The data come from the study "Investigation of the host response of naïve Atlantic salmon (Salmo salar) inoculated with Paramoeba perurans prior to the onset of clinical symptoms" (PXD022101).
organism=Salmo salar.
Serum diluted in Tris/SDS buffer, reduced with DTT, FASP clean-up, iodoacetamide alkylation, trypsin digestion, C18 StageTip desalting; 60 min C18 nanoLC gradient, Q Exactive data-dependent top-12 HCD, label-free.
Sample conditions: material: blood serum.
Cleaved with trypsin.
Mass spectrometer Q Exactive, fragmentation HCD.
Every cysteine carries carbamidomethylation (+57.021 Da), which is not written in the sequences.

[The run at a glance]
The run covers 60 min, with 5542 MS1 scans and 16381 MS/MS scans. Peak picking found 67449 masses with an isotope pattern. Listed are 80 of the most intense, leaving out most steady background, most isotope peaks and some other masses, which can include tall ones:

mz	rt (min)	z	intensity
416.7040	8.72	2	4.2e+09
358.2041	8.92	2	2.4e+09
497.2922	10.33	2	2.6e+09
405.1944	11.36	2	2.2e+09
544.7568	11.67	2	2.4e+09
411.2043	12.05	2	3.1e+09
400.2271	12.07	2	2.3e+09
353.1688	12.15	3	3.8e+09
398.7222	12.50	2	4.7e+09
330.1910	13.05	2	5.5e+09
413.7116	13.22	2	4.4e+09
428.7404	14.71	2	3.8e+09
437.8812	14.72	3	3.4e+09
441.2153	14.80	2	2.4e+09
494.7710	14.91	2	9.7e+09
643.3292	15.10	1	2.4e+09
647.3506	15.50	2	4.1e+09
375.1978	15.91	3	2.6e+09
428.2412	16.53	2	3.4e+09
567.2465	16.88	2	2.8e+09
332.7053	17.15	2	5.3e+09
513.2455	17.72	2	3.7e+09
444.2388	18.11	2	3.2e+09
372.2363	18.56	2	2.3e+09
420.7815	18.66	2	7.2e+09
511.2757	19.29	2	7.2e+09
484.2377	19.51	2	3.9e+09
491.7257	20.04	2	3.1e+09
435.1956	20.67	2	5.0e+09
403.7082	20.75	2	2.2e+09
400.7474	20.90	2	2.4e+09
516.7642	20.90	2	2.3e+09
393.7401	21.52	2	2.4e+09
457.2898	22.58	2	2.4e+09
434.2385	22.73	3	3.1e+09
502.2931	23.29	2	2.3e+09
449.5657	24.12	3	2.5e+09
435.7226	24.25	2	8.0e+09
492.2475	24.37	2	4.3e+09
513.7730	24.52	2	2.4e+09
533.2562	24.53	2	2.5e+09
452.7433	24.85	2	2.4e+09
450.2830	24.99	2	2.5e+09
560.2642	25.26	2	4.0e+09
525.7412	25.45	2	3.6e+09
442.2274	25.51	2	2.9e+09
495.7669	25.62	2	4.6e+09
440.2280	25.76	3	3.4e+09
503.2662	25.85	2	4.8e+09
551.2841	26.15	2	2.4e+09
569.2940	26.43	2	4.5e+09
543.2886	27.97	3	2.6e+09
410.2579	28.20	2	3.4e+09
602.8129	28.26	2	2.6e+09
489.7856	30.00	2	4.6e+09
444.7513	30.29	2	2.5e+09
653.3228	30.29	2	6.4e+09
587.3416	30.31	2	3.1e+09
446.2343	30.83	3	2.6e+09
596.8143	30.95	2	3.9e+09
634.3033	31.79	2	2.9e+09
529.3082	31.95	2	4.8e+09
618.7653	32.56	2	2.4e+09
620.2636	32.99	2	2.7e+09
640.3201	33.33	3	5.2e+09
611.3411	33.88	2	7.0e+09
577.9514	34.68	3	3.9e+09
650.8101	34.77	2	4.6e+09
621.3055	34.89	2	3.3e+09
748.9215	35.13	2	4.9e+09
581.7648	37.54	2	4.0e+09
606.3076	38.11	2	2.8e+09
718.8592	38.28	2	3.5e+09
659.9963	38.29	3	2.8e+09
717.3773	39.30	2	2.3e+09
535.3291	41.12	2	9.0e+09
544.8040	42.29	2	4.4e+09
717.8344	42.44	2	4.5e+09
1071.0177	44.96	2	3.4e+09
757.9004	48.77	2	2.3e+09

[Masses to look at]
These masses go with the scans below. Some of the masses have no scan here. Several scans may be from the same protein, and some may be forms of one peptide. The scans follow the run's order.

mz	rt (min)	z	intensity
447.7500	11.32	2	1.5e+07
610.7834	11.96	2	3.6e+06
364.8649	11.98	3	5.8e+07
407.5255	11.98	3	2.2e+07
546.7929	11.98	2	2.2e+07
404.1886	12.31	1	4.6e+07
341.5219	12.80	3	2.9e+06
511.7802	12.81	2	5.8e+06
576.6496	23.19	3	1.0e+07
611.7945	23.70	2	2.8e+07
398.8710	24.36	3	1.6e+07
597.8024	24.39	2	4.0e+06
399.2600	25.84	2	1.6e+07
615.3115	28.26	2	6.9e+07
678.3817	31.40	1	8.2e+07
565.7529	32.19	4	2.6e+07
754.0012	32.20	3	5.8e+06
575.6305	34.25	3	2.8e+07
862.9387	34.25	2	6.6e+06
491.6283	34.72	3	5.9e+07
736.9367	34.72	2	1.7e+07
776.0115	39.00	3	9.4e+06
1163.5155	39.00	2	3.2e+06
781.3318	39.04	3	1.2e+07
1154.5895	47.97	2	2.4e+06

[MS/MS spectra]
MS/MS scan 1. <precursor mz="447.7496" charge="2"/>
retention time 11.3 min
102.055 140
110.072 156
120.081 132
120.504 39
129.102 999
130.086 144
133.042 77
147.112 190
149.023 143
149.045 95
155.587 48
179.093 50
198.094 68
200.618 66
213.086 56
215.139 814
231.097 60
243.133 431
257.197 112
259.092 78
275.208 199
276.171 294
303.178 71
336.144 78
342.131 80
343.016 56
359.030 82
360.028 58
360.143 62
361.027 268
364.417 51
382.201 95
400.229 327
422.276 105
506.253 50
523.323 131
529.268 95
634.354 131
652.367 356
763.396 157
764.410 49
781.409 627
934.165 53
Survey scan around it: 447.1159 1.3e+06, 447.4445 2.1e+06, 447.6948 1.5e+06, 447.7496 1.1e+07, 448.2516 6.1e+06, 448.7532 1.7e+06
Annotated peaks:
y1 147.112
y2 275.208
y3 422.276
y4 523.323
y5 652.367
y6 781.409
b2 243.133
y1-H2O 129.102
y1-NH3 130.086
y2-H2O 257.197
y5-H2O 634.354
y6-H2O 763.396
y6-H2O 2+ 382.201
a2 215.139
ET-H2O internal 213.086
ET internal 231.097
EE internal 259.092
FK internal 276.171
EET-H2O internal 342.131
EET internal 360.143
imm E 102.055
imm F 120.081
What it could be:
1. IEETFKK | secure

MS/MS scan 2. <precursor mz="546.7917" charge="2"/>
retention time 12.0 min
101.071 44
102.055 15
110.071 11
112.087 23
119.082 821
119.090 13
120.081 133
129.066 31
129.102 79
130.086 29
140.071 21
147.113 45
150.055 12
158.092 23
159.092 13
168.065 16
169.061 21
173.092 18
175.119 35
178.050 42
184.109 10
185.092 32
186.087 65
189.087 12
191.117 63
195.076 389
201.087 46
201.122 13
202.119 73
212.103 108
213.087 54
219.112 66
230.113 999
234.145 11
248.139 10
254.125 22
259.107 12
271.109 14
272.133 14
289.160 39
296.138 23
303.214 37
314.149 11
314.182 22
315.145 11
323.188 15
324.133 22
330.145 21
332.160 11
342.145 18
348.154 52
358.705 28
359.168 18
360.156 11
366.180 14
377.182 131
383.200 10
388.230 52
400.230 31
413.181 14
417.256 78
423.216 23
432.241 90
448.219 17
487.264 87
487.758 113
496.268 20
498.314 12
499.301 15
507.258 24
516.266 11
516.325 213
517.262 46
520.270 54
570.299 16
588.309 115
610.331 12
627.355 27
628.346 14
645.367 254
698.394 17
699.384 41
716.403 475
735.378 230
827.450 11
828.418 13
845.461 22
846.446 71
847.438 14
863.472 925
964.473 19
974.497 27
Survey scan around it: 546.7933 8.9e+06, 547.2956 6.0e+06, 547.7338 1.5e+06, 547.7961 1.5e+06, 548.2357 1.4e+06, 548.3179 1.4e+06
Annotated peaks:
y1 147.113
y2 303.214
y3 417.256
y4 516.325
y5 645.367
y5 2+ 323.188
y6 716.403
y6 2+ 358.705
y7 863.472
y7 2+ 432.241
y8 2+ 496.268
b2 230.113
b3 377.182
b4 448.219
y1-H2O 129.102
y1-NH3 130.086
y3-NH3 400.230
y4-H2O 498.314
y4-NH3 499.301
y5-H2O 627.355
y5-NH3 628.346
y5-H2O 2+ 314.182
y6-H2O 698.394
y6-NH3 699.384
y7-H2O 845.461
y7-NH3 846.446
y8-NH3 974.497
y8-H2O 2+ 487.264
y8-NH3 2+ 487.758
b2-H2O 212.103
b2-NH3 213.087
b3-H2O 359.168
b3-NH3 360.156
a2 202.119
AE-CO internal 173.092
FA-CO internal 191.117
AE internal 201.087
FA internal 219.112
FAE-H2O internal 330.145
FAE internal 348.154
imm Q 101.071
imm E 102.055
imm R-NH3 112.087
imm F 120.081
What it could be:
1. TQFAEVNRK | secure

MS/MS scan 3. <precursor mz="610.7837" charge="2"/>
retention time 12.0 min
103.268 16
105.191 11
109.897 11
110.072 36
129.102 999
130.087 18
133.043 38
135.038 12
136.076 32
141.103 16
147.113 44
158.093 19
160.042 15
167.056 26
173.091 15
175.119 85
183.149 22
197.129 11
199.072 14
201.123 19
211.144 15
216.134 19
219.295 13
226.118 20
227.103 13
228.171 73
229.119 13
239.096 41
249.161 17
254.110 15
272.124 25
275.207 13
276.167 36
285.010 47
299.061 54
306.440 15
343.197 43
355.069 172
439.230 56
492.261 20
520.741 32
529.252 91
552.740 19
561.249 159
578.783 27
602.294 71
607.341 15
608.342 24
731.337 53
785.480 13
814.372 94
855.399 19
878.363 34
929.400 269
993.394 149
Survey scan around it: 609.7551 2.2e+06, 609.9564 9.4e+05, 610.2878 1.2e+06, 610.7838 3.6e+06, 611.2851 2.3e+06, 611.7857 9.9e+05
Annotated peaks:
y1 175.119
y2 276.167
y3 439.230
y4 602.294
y5 731.337
y6 878.363
y7 993.394
y8 2+ 561.249
b2 228.171
b3 343.197
y1-NH3 158.093
y6-CH4SO 814.372
y7-CH4SO 929.400
y8-CH4SO 2+ 529.252
y8-NH3 2+ 552.740
b2-NH3 211.144
prec-CH4SO 2+ 578.783
imm Y 136.076
What it could be:
1. VKDM[Oxidation]EYYTR | secure

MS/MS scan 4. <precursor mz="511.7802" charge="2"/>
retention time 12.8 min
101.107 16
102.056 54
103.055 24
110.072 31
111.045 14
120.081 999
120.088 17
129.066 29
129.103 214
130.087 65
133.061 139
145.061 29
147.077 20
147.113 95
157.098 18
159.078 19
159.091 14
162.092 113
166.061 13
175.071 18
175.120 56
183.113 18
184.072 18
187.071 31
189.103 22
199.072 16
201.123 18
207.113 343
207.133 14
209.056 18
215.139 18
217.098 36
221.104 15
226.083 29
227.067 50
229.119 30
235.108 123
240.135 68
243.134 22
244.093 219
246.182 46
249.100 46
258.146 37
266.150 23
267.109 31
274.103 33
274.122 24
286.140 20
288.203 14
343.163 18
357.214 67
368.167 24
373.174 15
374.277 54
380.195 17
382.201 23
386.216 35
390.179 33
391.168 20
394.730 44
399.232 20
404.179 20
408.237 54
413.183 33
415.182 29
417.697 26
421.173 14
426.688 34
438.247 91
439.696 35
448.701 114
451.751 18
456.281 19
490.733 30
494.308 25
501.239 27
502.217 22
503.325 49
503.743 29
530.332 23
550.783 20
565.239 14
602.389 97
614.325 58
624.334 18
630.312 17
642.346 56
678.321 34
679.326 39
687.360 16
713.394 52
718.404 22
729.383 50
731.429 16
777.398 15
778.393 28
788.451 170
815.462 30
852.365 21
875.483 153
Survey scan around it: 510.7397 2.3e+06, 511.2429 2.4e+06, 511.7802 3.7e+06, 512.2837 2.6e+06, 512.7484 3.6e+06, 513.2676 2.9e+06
Annotated peaks:
y1 147.113
y2 246.182
y3 374.277
y4 503.325
y5 602.389
y6 731.429
y7 788.451
y7 2+ 394.730
y8 875.483
y8 2+ 438.247
b2 235.108
b4 421.173
y1-H2O 129.103
y1-NH3 130.087
y6-H2O 2+ 357.214
y7-NH3 2+ 386.216
b2-H2O 217.098
b3-H2O 274.122
a2 207.113
SG internal 145.061
GE-CO internal 159.078
GE internal 187.071
EV-CO internal 201.123
EV internal 229.119
EK-H2O internal 240.135
EK internal 258.146
SGE internal 274.103
GEV internal 286.140
SGEV internal 373.174
GEVE internal 415.182
VEKV internal 456.281
imm K 101.107
imm E 102.056
imm F 120.081
What it could be:
1. FSGEVEKVK | secure

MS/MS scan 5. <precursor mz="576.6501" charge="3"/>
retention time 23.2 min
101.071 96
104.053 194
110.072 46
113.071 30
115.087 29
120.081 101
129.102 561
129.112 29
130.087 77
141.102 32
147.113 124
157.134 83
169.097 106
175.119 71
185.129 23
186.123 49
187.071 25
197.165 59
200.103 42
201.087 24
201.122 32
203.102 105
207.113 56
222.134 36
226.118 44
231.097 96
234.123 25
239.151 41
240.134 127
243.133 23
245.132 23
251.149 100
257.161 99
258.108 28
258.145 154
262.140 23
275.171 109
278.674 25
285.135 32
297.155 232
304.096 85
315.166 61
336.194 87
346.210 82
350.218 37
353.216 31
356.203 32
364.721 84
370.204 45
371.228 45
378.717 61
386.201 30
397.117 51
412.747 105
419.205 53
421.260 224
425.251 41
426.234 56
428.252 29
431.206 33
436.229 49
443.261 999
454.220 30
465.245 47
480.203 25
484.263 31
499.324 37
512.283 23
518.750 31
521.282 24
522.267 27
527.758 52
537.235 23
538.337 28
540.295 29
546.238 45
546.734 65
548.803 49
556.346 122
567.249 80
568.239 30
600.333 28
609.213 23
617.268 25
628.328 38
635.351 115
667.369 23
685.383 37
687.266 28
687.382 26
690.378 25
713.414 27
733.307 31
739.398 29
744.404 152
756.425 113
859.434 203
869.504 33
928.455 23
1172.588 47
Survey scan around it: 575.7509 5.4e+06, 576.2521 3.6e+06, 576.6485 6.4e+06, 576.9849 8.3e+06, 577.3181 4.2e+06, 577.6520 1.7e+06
Annotated peaks:
y1 147.113
y2 275.171
y3 346.210
y4 443.261
y4 2+ 222.134
y6 687.382
y7 744.404
y8 859.434
b3 371.228
b4 499.324
b5 556.346
b5 2+ 278.674
b6 685.383
b7 756.425
b7 2+ 378.717
b8 869.504
b10 2+ 521.282
b11 1172.588
y1-H2O 129.102
y1-NH3 130.087
y2-H2O 257.161
y2-NH3 258.145
y4-H2O 425.251
y4-NH3 426.234
b3-H2O 353.216
b5-H2O 538.337
b6-H2O 667.369
b7-NH3 739.398
b7-NH3 2+ 370.204
b9-NH3 2+ 484.263
b10-H2O 2+ 512.283
PA-CO internal 141.102
AI-CO internal 157.134
PA internal 169.097
AI internal 185.129
KG internal 186.123
GE internal 187.071
AQ internal 200.103
EA internal 201.087
LE internal 243.133
MI internal 245.132
GEA internal 258.108
PAQ internal 297.155
DGM internal 304.096
EKG internal 315.166
KGEA internal 386.201
LEKG internal 428.252
imm Q 101.071
imm M 104.053
What it could be:
1. KLEKGEAIDGMIPAQK | secure

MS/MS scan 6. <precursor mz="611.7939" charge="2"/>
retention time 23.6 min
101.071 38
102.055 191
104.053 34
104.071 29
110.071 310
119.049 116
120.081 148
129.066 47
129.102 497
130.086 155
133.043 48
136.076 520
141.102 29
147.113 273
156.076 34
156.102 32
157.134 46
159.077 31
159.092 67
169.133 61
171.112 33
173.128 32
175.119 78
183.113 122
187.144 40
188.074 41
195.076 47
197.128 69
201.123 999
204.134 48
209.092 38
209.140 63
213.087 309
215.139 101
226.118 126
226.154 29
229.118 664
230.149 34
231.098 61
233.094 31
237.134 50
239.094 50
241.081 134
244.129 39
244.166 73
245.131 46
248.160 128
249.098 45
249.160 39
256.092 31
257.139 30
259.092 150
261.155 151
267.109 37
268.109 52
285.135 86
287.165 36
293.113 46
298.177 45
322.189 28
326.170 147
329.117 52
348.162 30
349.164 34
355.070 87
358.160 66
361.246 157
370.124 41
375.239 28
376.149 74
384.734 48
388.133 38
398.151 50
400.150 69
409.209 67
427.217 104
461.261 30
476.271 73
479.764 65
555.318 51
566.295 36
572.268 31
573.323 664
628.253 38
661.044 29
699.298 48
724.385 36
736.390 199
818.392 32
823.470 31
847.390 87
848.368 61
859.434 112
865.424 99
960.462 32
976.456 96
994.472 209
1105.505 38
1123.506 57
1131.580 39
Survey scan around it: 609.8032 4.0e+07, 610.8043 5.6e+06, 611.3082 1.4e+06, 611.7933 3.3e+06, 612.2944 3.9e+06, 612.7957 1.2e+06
Annotated peaks:
y1 147.113
y2 248.160
y3 361.246
y4 476.271
y5 573.323
y5 2+ 287.165
y6 736.390
y7 865.424
y8 994.472
y9 1123.506
b2 229.118
b3 358.160
y1-H2O 129.102
y1-NH3 130.086
y2-H2O 230.149
y5-H2O 555.318
y8-H2O 976.456
y9-H2O 1105.505
a2 201.123
LT-CO internal 187.144
LT-H2O internal 197.128
PD internal 213.087
LT internal 215.139
EE-CO internal 231.098
EE-H2O internal 241.081
EE internal 259.092
EY internal 293.113
PDL internal 326.170
EEE-H2O internal 370.124
YPD internal 376.149
EEE internal 388.133
PDLT internal 427.217
imm E 102.055
imm Y 136.076
What it could be:
1. VEEEYPDLTK | secure

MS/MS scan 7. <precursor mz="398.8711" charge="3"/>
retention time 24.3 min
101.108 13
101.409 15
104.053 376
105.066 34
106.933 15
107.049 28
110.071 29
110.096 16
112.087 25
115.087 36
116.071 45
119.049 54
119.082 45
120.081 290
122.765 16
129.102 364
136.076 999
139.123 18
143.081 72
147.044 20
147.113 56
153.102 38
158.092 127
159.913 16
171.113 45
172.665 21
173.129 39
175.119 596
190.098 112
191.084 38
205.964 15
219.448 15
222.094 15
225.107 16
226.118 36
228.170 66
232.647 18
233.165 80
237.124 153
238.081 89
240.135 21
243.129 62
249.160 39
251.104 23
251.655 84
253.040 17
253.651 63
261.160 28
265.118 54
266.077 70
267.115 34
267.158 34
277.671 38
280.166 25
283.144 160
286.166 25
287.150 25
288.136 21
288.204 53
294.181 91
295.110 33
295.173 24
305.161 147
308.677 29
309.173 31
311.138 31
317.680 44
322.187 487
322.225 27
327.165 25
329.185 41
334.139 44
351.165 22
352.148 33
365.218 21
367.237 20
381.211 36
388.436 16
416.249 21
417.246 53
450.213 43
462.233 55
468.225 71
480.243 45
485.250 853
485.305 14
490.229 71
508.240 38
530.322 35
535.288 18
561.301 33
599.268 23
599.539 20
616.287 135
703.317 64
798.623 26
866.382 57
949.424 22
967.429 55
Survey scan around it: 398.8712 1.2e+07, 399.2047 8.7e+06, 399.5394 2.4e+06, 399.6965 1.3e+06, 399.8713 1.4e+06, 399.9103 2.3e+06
Annotated peaks:
y1 175.119
y2 322.187
y3 485.250
y3 2+ 243.129
y4 616.287
y5 703.317
y6 866.382
y7 967.429
b2 228.170
y1-NH3 158.092
y2-NH3 305.161
y3-NH3 468.225
y4-NH3 599.268
y7-H2O 949.424
b5-H2O 561.301
TY-CO internal 237.124
YS internal 251.104
TY internal 265.118
MY-CO internal 267.115
YF-CO internal 283.144
MY internal 295.110
YF internal 311.138
TYS-H2O internal 334.139
TYS internal 352.148
KTYS internal 480.243
imm K 101.108
imm M 104.053
imm R-NH3 112.087
imm F 120.081
imm Y 136.076
What it could be:
1. VKTYSMYFR | secure

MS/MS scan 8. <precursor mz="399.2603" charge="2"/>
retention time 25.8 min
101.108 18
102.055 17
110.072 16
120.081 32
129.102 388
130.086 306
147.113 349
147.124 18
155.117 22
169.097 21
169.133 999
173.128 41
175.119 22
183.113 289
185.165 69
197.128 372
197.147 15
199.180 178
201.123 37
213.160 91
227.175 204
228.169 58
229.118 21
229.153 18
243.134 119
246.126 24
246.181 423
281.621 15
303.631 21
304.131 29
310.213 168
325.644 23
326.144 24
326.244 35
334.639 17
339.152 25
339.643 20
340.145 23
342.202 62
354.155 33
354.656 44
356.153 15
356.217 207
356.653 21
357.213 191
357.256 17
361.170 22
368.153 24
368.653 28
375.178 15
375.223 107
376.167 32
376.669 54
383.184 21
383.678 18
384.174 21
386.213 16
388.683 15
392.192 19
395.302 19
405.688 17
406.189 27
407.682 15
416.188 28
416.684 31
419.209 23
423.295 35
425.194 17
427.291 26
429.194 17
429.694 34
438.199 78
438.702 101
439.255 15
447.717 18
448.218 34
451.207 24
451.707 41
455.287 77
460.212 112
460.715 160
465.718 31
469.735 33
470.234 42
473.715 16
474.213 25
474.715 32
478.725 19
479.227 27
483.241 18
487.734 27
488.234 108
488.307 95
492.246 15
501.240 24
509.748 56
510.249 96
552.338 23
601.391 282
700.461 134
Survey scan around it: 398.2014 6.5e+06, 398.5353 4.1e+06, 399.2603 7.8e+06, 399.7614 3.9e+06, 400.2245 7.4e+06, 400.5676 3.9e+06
Annotated peaks:
y1 147.113
y2 246.181
y3 375.223
y4 488.307
y5 601.391
y6 700.461
b2 197.128
b3 310.213
b4 423.295
b5 552.338
y1-H2O 129.102
y1-NH3 130.086
y2-H2O 228.169
y2-NH3 229.153
y3-H2O 357.213
a2 169.133
a4 395.302
VL-CO internal 185.165
LI-CO internal 199.180
EV-CO internal 201.123
VL internal 213.160
LI internal 227.175
EV internal 229.118
IE internal 243.134
VLI internal 326.244
IEV internal 342.202
LIE internal 356.217
VLIE internal 455.287
imm K 101.108
imm E 102.055
What it could be:
1. PVLIEVK | secure

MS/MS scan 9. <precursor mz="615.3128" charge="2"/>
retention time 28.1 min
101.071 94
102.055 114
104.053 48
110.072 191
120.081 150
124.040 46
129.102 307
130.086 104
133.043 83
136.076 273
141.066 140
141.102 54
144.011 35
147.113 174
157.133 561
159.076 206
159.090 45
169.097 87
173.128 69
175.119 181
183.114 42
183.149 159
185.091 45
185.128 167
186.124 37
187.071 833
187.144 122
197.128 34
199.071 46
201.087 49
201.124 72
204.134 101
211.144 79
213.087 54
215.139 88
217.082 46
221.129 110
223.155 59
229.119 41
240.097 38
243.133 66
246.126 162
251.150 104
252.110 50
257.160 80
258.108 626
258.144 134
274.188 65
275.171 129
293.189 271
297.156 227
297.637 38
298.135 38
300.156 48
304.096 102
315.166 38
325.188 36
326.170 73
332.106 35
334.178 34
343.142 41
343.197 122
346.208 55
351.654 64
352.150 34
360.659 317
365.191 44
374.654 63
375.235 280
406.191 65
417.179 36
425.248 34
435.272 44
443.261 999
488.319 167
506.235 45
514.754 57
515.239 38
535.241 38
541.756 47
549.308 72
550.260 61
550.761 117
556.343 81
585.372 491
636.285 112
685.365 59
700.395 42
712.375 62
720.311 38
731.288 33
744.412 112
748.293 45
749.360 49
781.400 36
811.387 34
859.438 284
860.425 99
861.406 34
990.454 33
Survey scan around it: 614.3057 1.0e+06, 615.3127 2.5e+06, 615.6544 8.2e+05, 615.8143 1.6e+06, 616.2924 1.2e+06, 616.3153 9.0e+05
Compared with scan 5, this peptide measures about 498.32 Da lighter. Shared peaks include scan 5's y1, y2, y3, y4, y7 and y8. Shifted by that mass: scan 5's b6 to 187.071 (b2 here), b7 to 258.108 (b3 here).
Annotated peaks:
y1 147.113
y2 275.171
y3 346.208
y4 443.261
y5 556.343
y7 744.412
y8 859.438
b2 187.071
b3 258.108
y1-H2O 129.102
y1-NH3 130.086
y2-H2O 257.160
y2-NH3 258.144
y4-H2O 425.248
b3-H2O 240.097
a2 159.076
PAQ internal 297.156
AID internal 300.156
DGM internal 304.096
IDGM internal 417.179
imm Q 101.071
imm E 102.055
imm M 104.053
What it could be:
1. GEAIDGMIPAQK | secure

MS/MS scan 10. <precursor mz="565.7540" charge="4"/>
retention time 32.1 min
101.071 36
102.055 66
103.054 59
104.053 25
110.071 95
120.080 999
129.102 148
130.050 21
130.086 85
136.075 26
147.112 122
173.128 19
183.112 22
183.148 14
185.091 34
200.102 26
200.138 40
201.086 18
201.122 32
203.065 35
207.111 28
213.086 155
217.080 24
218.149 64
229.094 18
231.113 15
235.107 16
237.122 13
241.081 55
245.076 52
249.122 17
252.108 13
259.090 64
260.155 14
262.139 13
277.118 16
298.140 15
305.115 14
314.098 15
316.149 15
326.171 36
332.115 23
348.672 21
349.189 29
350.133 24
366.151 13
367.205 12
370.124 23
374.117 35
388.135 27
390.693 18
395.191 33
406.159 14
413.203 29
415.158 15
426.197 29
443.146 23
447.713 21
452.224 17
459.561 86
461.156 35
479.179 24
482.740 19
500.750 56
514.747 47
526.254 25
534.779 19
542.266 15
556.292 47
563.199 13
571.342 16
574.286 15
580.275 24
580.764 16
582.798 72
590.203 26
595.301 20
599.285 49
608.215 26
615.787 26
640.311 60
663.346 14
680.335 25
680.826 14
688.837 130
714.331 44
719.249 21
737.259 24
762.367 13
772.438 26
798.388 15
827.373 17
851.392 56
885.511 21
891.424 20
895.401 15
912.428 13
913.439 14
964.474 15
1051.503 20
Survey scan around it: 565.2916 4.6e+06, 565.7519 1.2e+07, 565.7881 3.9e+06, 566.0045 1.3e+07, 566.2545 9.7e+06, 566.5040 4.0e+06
Annotated peaks:
y1 147.112
y2 218.149
y3 349.189
y6 714.331
y7 851.392
y7 2+ 426.197
y8 964.474
y8 2+ 482.740
y9 1051.503
y9 2+ 526.254
y10 2+ 582.798
y11 2+ 640.311
y12 2+ 688.837
y12 3+ 459.561
y13 2+ 762.367
b2 235.107
b3 350.133
b4 479.179
b5 608.215
b6 737.259
y1-H2O 129.102
y1-NH3 130.086
y2-H2O 200.138
y2-NH3 201.122
y10-NH3 2+ 574.286
b5-H2O 590.203
b6-H2O 719.249
a2 207.111
PD-CO internal 185.091
SD internal 203.065
PD internal 213.086
DE-CO internal 217.080
NN internal 229.094
EE-H2O internal 241.081
DE internal 245.076
EF-CO internal 249.122
HN internal 252.108
EE internal 259.090
EF internal 277.118
DLS-H2O internal 298.140
DLS internal 316.149
PDL internal 326.171
HNN internal 366.151
EEE-H2O internal 370.124
DEE internal 374.117
EEE internal 388.135
EEF internal 406.159
PDLS internal 413.203
SLHN internal 452.224
PDLSLH internal 663.346
imm E 102.055
imm M 104.053
imm H 110.071
imm F 120.080
What it could be:
1. FSDEEEFPDLSLHNNHMAK | secure

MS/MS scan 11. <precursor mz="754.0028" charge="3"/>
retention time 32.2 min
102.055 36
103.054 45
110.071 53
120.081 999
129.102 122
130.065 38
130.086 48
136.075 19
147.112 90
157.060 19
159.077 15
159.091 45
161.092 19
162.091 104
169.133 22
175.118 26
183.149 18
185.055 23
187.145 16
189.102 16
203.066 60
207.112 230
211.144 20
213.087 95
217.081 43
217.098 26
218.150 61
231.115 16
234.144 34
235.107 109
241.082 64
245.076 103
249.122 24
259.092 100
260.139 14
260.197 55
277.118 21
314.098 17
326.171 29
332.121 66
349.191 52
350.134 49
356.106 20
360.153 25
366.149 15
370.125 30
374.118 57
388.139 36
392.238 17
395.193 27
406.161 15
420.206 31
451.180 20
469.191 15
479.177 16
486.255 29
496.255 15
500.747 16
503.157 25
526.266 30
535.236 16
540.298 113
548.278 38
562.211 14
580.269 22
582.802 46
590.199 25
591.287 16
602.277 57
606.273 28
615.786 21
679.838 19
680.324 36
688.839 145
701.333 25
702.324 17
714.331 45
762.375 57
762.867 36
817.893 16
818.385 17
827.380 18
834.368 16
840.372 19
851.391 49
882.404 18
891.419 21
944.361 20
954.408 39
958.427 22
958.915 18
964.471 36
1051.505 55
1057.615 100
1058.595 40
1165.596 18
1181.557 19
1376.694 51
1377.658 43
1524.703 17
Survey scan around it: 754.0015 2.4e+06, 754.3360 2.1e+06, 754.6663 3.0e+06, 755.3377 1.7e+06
Same neutral mass as scan 10, at another charge and at about the same time. The peaks in common include scan 10's y6, y7, y8, y9, y9 2+, y10 2+, y12 2+ and y13 2+.
Annotated peaks:
y1 147.112
y2 218.150
y3 349.191
y4 486.255
y6 714.331
y7 851.391
y8 964.471
y9 1051.505
y9 2+ 526.266
y10 2+ 582.802
y12 1376.694
y12 2+ 688.839
y13 2+ 762.375
y15 2+ 891.419
b2 235.107
b3 350.134
b4 479.177
y1-H2O 129.102
y1-NH3 130.086
y7-NH3 834.368
y12-H2O 2+ 679.838
y12-NH3 2+ 680.324
y14-H2O 2+ 817.893
y14-NH3 2+ 818.385
y15-H2O 2+ 882.404
b2-H2O 217.098
b3-H2O 332.121
b5-H2O 590.199
a2 207.112
a4 451.180
SD-H2O internal 185.055
SD internal 203.066
PD internal 213.087
DE-CO internal 217.081
EE-H2O internal 241.082
DE internal 245.076
EF-CO internal 249.122
EE internal 259.092
EF internal 277.118
PDL internal 326.171
DEE-H2O internal 356.106
FPD internal 360.153
DEE internal 374.118
EEF internal 406.161
imm E 102.055
imm H 110.071
imm F 120.081
What it could be:
1. FSDEEEFPDLSLHNNHMAK | secure

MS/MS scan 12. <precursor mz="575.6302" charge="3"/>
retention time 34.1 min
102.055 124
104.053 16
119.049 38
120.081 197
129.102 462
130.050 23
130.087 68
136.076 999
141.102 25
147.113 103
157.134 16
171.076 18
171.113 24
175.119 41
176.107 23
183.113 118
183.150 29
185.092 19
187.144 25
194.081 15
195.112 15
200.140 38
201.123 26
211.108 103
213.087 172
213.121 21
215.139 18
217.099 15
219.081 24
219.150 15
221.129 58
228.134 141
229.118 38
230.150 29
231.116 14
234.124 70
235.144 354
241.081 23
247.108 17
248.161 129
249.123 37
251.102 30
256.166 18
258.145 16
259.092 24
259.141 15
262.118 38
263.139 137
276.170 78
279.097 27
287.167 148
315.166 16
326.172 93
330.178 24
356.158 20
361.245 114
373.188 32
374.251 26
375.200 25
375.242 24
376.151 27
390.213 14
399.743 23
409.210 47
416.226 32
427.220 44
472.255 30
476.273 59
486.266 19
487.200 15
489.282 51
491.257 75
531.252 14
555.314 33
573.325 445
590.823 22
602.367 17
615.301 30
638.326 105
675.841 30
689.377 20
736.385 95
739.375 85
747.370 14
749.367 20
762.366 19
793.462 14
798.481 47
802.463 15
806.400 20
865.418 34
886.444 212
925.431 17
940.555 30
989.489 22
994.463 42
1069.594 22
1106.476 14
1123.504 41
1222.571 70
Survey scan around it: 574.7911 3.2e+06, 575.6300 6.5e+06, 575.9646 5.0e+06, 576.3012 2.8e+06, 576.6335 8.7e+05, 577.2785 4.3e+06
Against scan 6, this peptide measures about 502.30 Da heavier. Recurring here: that scan's y3, y4, y5, y5 2+, y6, y7, y8 and y9.
Annotated peaks:
y1 147.113
y2 248.161
y3 361.245
y4 476.273
y5 573.325
y5 2+ 287.167
y6 736.385
y7 865.418
y8 994.463
y9 1123.504
y10 1222.571
y11 2+ 675.841
y12 2+ 749.367
y13 2+ 806.400
b2 228.134
b3 375.200
b5 602.367
b8 989.489
b12 2+ 739.375
y1-H2O 129.102
y1-NH3 130.087
y2-H2O 230.150
y5-H2O 555.314
y9-NH3 1106.476
b2-NH3 211.108
b4-NH3 486.266
a2 200.140
PD-CO internal 185.092
LT-CO internal 187.144
VE-CO internal 201.123
PD internal 213.087
LT internal 215.139
VE internal 229.118
NF-CO internal 234.124
EE-H2O internal 241.081
EE internal 259.092
NF internal 262.118
FK internal 276.170
PDL internal 326.172
FKV internal 375.242
YPD internal 376.151
NFK internal 390.213
PDLT internal 427.220
VEEE internal 487.200
NFKV internal 489.282
imm E 102.055
imm F 120.081
imm Y 136.076
What it could be:
1. LNFKVEEEYPDLTK | secure

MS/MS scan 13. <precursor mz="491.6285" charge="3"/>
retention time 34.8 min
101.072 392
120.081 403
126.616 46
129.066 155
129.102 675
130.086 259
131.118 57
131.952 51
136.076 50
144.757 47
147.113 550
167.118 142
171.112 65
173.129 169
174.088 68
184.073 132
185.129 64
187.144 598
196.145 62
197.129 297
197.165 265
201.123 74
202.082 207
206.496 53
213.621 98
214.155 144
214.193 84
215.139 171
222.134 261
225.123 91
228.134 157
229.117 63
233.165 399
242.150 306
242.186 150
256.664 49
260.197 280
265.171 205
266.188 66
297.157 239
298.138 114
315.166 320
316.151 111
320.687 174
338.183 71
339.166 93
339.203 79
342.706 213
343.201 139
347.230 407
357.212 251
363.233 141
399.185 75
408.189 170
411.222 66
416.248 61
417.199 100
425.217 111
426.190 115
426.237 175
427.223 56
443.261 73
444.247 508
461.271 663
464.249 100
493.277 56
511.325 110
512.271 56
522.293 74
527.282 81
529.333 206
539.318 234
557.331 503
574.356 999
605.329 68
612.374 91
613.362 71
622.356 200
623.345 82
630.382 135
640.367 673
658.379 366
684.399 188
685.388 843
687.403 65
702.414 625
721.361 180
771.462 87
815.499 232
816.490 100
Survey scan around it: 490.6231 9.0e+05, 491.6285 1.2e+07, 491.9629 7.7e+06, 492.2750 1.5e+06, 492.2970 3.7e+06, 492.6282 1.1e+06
Annotated peaks:
y1 147.113
y2 260.197
y3 347.230
y4 461.271
y5 574.356
y6 702.414
y7 815.499
b2 242.186
b3 357.212
b4 444.247
b5 557.331
b6 658.379
b7 771.462
y1-H2O 129.102
y1-NH3 130.086
y4-H2O 443.261
y4-H2O 2+ 222.134
y6-H2O 684.399
y6-NH3 685.388
y6-H2O 2+ 342.706
y6-NH3 2+ 343.201
b3-H2O 339.203
b4-H2O 426.237
b4-NH3 427.223
b4-H2O 2+ 213.621
b5-H2O 539.318
b6-H2O 640.367
b6-H2O 2+ 320.687
a2 214.193
a4 416.248
a5 529.333
a6 630.382
SI-CO internal 173.129
NS-CO internal 174.088
NS-H2O internal 184.073
IT-CO internal 187.144
IT-H2O internal 197.129
SI internal 201.123
NS internal 202.082
LQ-CO internal 214.155
IT internal 215.139
IN internal 228.134
LD internal 229.117
LQ internal 242.150
INS-H2O internal 297.157
LDS-H2O internal 298.138
INS internal 315.166
LDS internal 316.151
DSIT internal 417.199
imm Q 101.072
What it could be:
1. KLDSITLQINSLK | secure

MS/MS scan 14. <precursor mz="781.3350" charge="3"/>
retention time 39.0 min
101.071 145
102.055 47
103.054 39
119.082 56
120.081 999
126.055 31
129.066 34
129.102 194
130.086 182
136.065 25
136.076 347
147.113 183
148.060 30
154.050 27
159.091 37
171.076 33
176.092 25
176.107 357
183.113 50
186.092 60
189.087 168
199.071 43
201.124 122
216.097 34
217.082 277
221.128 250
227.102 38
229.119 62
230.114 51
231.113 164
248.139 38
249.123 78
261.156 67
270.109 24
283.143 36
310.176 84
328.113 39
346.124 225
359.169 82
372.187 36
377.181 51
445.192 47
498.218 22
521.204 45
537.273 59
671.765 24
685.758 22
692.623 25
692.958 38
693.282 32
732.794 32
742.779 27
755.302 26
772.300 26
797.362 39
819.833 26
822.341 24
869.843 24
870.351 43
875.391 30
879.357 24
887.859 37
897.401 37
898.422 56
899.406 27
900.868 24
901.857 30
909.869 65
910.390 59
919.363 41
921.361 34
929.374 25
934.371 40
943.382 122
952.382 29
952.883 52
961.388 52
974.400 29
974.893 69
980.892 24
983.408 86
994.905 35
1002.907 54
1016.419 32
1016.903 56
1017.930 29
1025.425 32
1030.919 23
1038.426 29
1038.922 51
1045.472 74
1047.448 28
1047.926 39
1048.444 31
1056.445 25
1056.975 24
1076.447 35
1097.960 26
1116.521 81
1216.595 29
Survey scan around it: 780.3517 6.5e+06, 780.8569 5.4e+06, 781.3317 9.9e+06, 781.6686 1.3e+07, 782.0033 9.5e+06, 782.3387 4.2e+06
Annotated peaks:
y1 147.113
y2 310.176
y15 2+ 909.869
y16 2+ 983.408
y17 2+ 1047.448
y18 2+ 1097.960
b2 249.123
b3 377.181
y1-H2O 129.102
y1-NH3 130.086
y13-NH3 2+ 755.302
y14-NH3 2+ 819.833
y15-H2O 2+ 900.868
y16-H2O 2+ 974.400
y16-NH3 2+ 974.893
y17-H2O 2+ 1038.426
y17-NH3 2+ 1038.922
b2-H2O 231.113
b3-H2O 359.169
a2 221.128
VT-H2O internal 183.113
VT internal 201.124
NT internal 216.097
TQ internal 230.114
imm Q 101.071
imm E 102.055
imm F 120.081
imm Y 136.076
What it could be:
1. FTQFYENTATENSVTNFYK and a calcium ion in place of two protons (+37.947 Da), position not fixed by the fragments | uncertain

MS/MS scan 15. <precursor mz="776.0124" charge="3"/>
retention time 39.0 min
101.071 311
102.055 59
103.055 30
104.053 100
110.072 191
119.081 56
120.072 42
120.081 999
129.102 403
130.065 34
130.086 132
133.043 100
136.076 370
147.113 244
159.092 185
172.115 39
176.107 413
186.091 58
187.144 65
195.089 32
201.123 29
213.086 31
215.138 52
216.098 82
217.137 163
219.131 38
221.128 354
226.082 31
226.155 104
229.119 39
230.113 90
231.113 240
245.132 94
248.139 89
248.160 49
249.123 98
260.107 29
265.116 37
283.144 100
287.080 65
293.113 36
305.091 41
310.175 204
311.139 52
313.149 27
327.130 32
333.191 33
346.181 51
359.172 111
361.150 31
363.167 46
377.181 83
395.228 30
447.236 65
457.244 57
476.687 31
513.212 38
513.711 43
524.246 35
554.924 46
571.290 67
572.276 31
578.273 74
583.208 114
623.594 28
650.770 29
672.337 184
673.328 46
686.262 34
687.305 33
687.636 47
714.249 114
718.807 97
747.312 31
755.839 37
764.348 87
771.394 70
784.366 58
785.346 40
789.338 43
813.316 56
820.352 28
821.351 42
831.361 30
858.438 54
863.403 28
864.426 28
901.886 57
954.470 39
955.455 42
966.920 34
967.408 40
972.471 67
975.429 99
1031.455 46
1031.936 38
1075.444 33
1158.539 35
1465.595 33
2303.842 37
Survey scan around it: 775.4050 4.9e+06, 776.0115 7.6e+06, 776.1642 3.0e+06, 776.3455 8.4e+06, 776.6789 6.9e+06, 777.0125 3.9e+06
Annotated peaks:
y1 147.113
y2 310.175
y3 457.244
y4 571.290
y5 672.337
y6 771.394
y7 858.438
y8 972.471
y13 2+ 755.839
y14 2+ 820.352
y15 2+ 901.886
y16 2+ 975.429
b2 249.123
b3 377.181
b4 524.246
b5 687.305
b8 1031.455
y1-H2O 129.102
y1-NH3 130.086
y8-H2O 954.470
y8-NH3 955.455
y16-NH3 2+ 966.920
b2-H2O 231.113
b3-H2O 359.172
a2 221.128
VT internal 201.123
NT internal 216.098
TQ internal 230.113
YE-CO internal 265.116
FY-CO internal 283.144
YE internal 293.113
FY internal 311.139
TNF internal 363.167
imm Q 101.071
imm E 102.055
imm F 120.081
imm Y 136.076
What it could be:
1. FTQFYENTATENSVTNFYK, carrying a sodium ion in place of a proton (+21.982 Da) at an undetermined site | probable

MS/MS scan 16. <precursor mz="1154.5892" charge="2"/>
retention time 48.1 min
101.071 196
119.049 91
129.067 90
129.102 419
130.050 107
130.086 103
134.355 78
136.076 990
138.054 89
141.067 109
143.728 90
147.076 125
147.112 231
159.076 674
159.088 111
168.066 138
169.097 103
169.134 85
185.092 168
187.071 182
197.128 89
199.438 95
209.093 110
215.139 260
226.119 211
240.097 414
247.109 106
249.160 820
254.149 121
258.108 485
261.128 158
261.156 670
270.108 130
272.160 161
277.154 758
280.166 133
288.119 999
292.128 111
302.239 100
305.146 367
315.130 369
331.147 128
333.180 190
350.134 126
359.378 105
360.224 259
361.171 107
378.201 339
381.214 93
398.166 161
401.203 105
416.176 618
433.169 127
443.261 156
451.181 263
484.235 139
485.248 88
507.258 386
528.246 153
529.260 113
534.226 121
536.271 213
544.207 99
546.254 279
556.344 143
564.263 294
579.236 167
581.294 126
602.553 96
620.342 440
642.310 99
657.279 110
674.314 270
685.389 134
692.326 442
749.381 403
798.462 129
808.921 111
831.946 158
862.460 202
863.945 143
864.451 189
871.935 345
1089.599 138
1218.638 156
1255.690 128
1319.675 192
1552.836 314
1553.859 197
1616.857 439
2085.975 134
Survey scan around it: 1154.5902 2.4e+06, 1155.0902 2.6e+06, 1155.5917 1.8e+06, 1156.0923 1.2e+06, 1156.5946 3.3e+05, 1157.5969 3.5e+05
Annotated peaks:
y1 147.112
y2 261.156
y3 360.224
y4 507.258
y5 620.342
y6 749.381
y7 862.460
y9 1089.599
y10 1218.638
y11 1319.675
y14 1616.857
y14 2+ 808.921
b2 277.154
b3 378.201
b5 564.263
b6 692.326
y1-H2O 129.102
y1-NH3 130.086
y4-CH4SO 443.261
y5-CH4SO 556.344
y6-CH4SO 685.389
y11-CH4SO 1255.690
y15-H2O 2+ 863.945
y15-NH3 2+ 864.451
b5-H2O 546.254
b6-H2O 674.314
a2 249.160
a5 536.271
LTG-H2O internal 254.149
TGE-H2O internal 270.108
LTG internal 272.160
TGE internal 288.119
GEQ internal 315.130
LTGE internal 401.203
TGEQ internal 416.176
PSLTEN internal 642.310
imm Q 101.071
imm Y 136.076
What it could be:
1. YLTGEQPSLTENLLELM[Oxidation]VNK | secure

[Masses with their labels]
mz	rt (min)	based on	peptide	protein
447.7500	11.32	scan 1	IEETFKK	ckm2
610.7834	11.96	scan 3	VKDM[Oxidation]EYYTR	EGF-like domain-containing protein (A0A1S3S0Q1)
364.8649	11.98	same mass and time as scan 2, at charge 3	TQFAEVNRK	EGF-like domain-containing protein (A0A1S3S0Q1)
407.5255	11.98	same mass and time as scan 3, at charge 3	VKDM[Oxidation]EYYTR	EGF-like domain-containing protein (A0A1S3S0Q1)
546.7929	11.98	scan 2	TQFAEVNRK	EGF-like domain-containing protein (A0A1S3S0Q1)
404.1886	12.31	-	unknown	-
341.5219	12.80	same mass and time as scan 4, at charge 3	FSGEVEKVK	EGF-like domain-containing protein (A0A1S3S0Q1)
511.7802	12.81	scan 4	FSGEVEKVK	EGF-like domain-containing protein (A0A1S3S0Q1)
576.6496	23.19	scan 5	KLEKGEAIDGMIPAQK	ckm2
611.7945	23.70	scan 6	VEEEYPDLTK	ckm2
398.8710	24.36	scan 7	VKTYSMYFR	EGF-like domain-containing protein (A0A1S3S0Q1)
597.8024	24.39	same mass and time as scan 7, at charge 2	VKTYSMYFR	EGF-like domain-containing protein (A0A1S3S0Q1)
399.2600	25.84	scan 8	PVLIEVK	EGF-like domain-containing protein (A0A1S3S0Q1)
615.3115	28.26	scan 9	GEAIDGMIPAQK	ckm2
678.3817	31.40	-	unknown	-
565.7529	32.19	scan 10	FSDEEEFPDLSLHNNHMAK	a variant or close relative of ckm2
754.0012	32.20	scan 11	FSDEEEFPDLSLHNNHMAK	a variant or close relative of ckm2
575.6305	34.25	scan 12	LNFKVEEEYPDLTK	ckm2
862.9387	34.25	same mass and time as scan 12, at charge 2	LNFKVEEEYPDLTK	ckm2
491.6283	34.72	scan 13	KLDSITLQINSLK	EGF-like domain-containing protein (A0A1S3S0Q1)
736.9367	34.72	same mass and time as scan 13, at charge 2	KLDSITLQINSLK	EGF-like domain-containing protein (A0A1S3S0Q1)
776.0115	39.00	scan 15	FTQFYENTATENSVTNFYK with a sodium ion in place of a proton (+21.982 Da); the site is not settled	EGF-like domain-containing protein (A0A1S3S0Q1)
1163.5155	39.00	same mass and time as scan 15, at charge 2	FTQFYENTATENSVTNFYK + a sodium ion in place of a proton (+21.982 Da) (site open)	EGF-like domain-containing protein (A0A1S3S0Q1)
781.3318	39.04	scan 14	FTQFYENTATENSVTNFYK plus a calcium ion in place of two protons (+37.947 Da), site not determined (only a guess)	EGF-like domain-containing protein (A0A1S3S0Q1), if the peptide is right
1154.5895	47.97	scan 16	YLTGEQPSLTENLLELM[Oxidation]VNK	EGF-like domain-containing protein (A0A1S3S0Q1)

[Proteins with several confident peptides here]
- Scans 1, 5, 6, 9, 10, 11 and 12: 6 peptides of creatine kinase (ckm2, B5DGP0) or of its close relatives.
- Scans 2, 3, 4, 7, 8, 13, 15 and 16: 8 peptides of EGF-like domain-containing protein (LOC106606371, A0A1S3S0Q1). These scans cover residues 22-30, 97-124 and 173-227 of its 512 residues. Scan 14 may belong here too.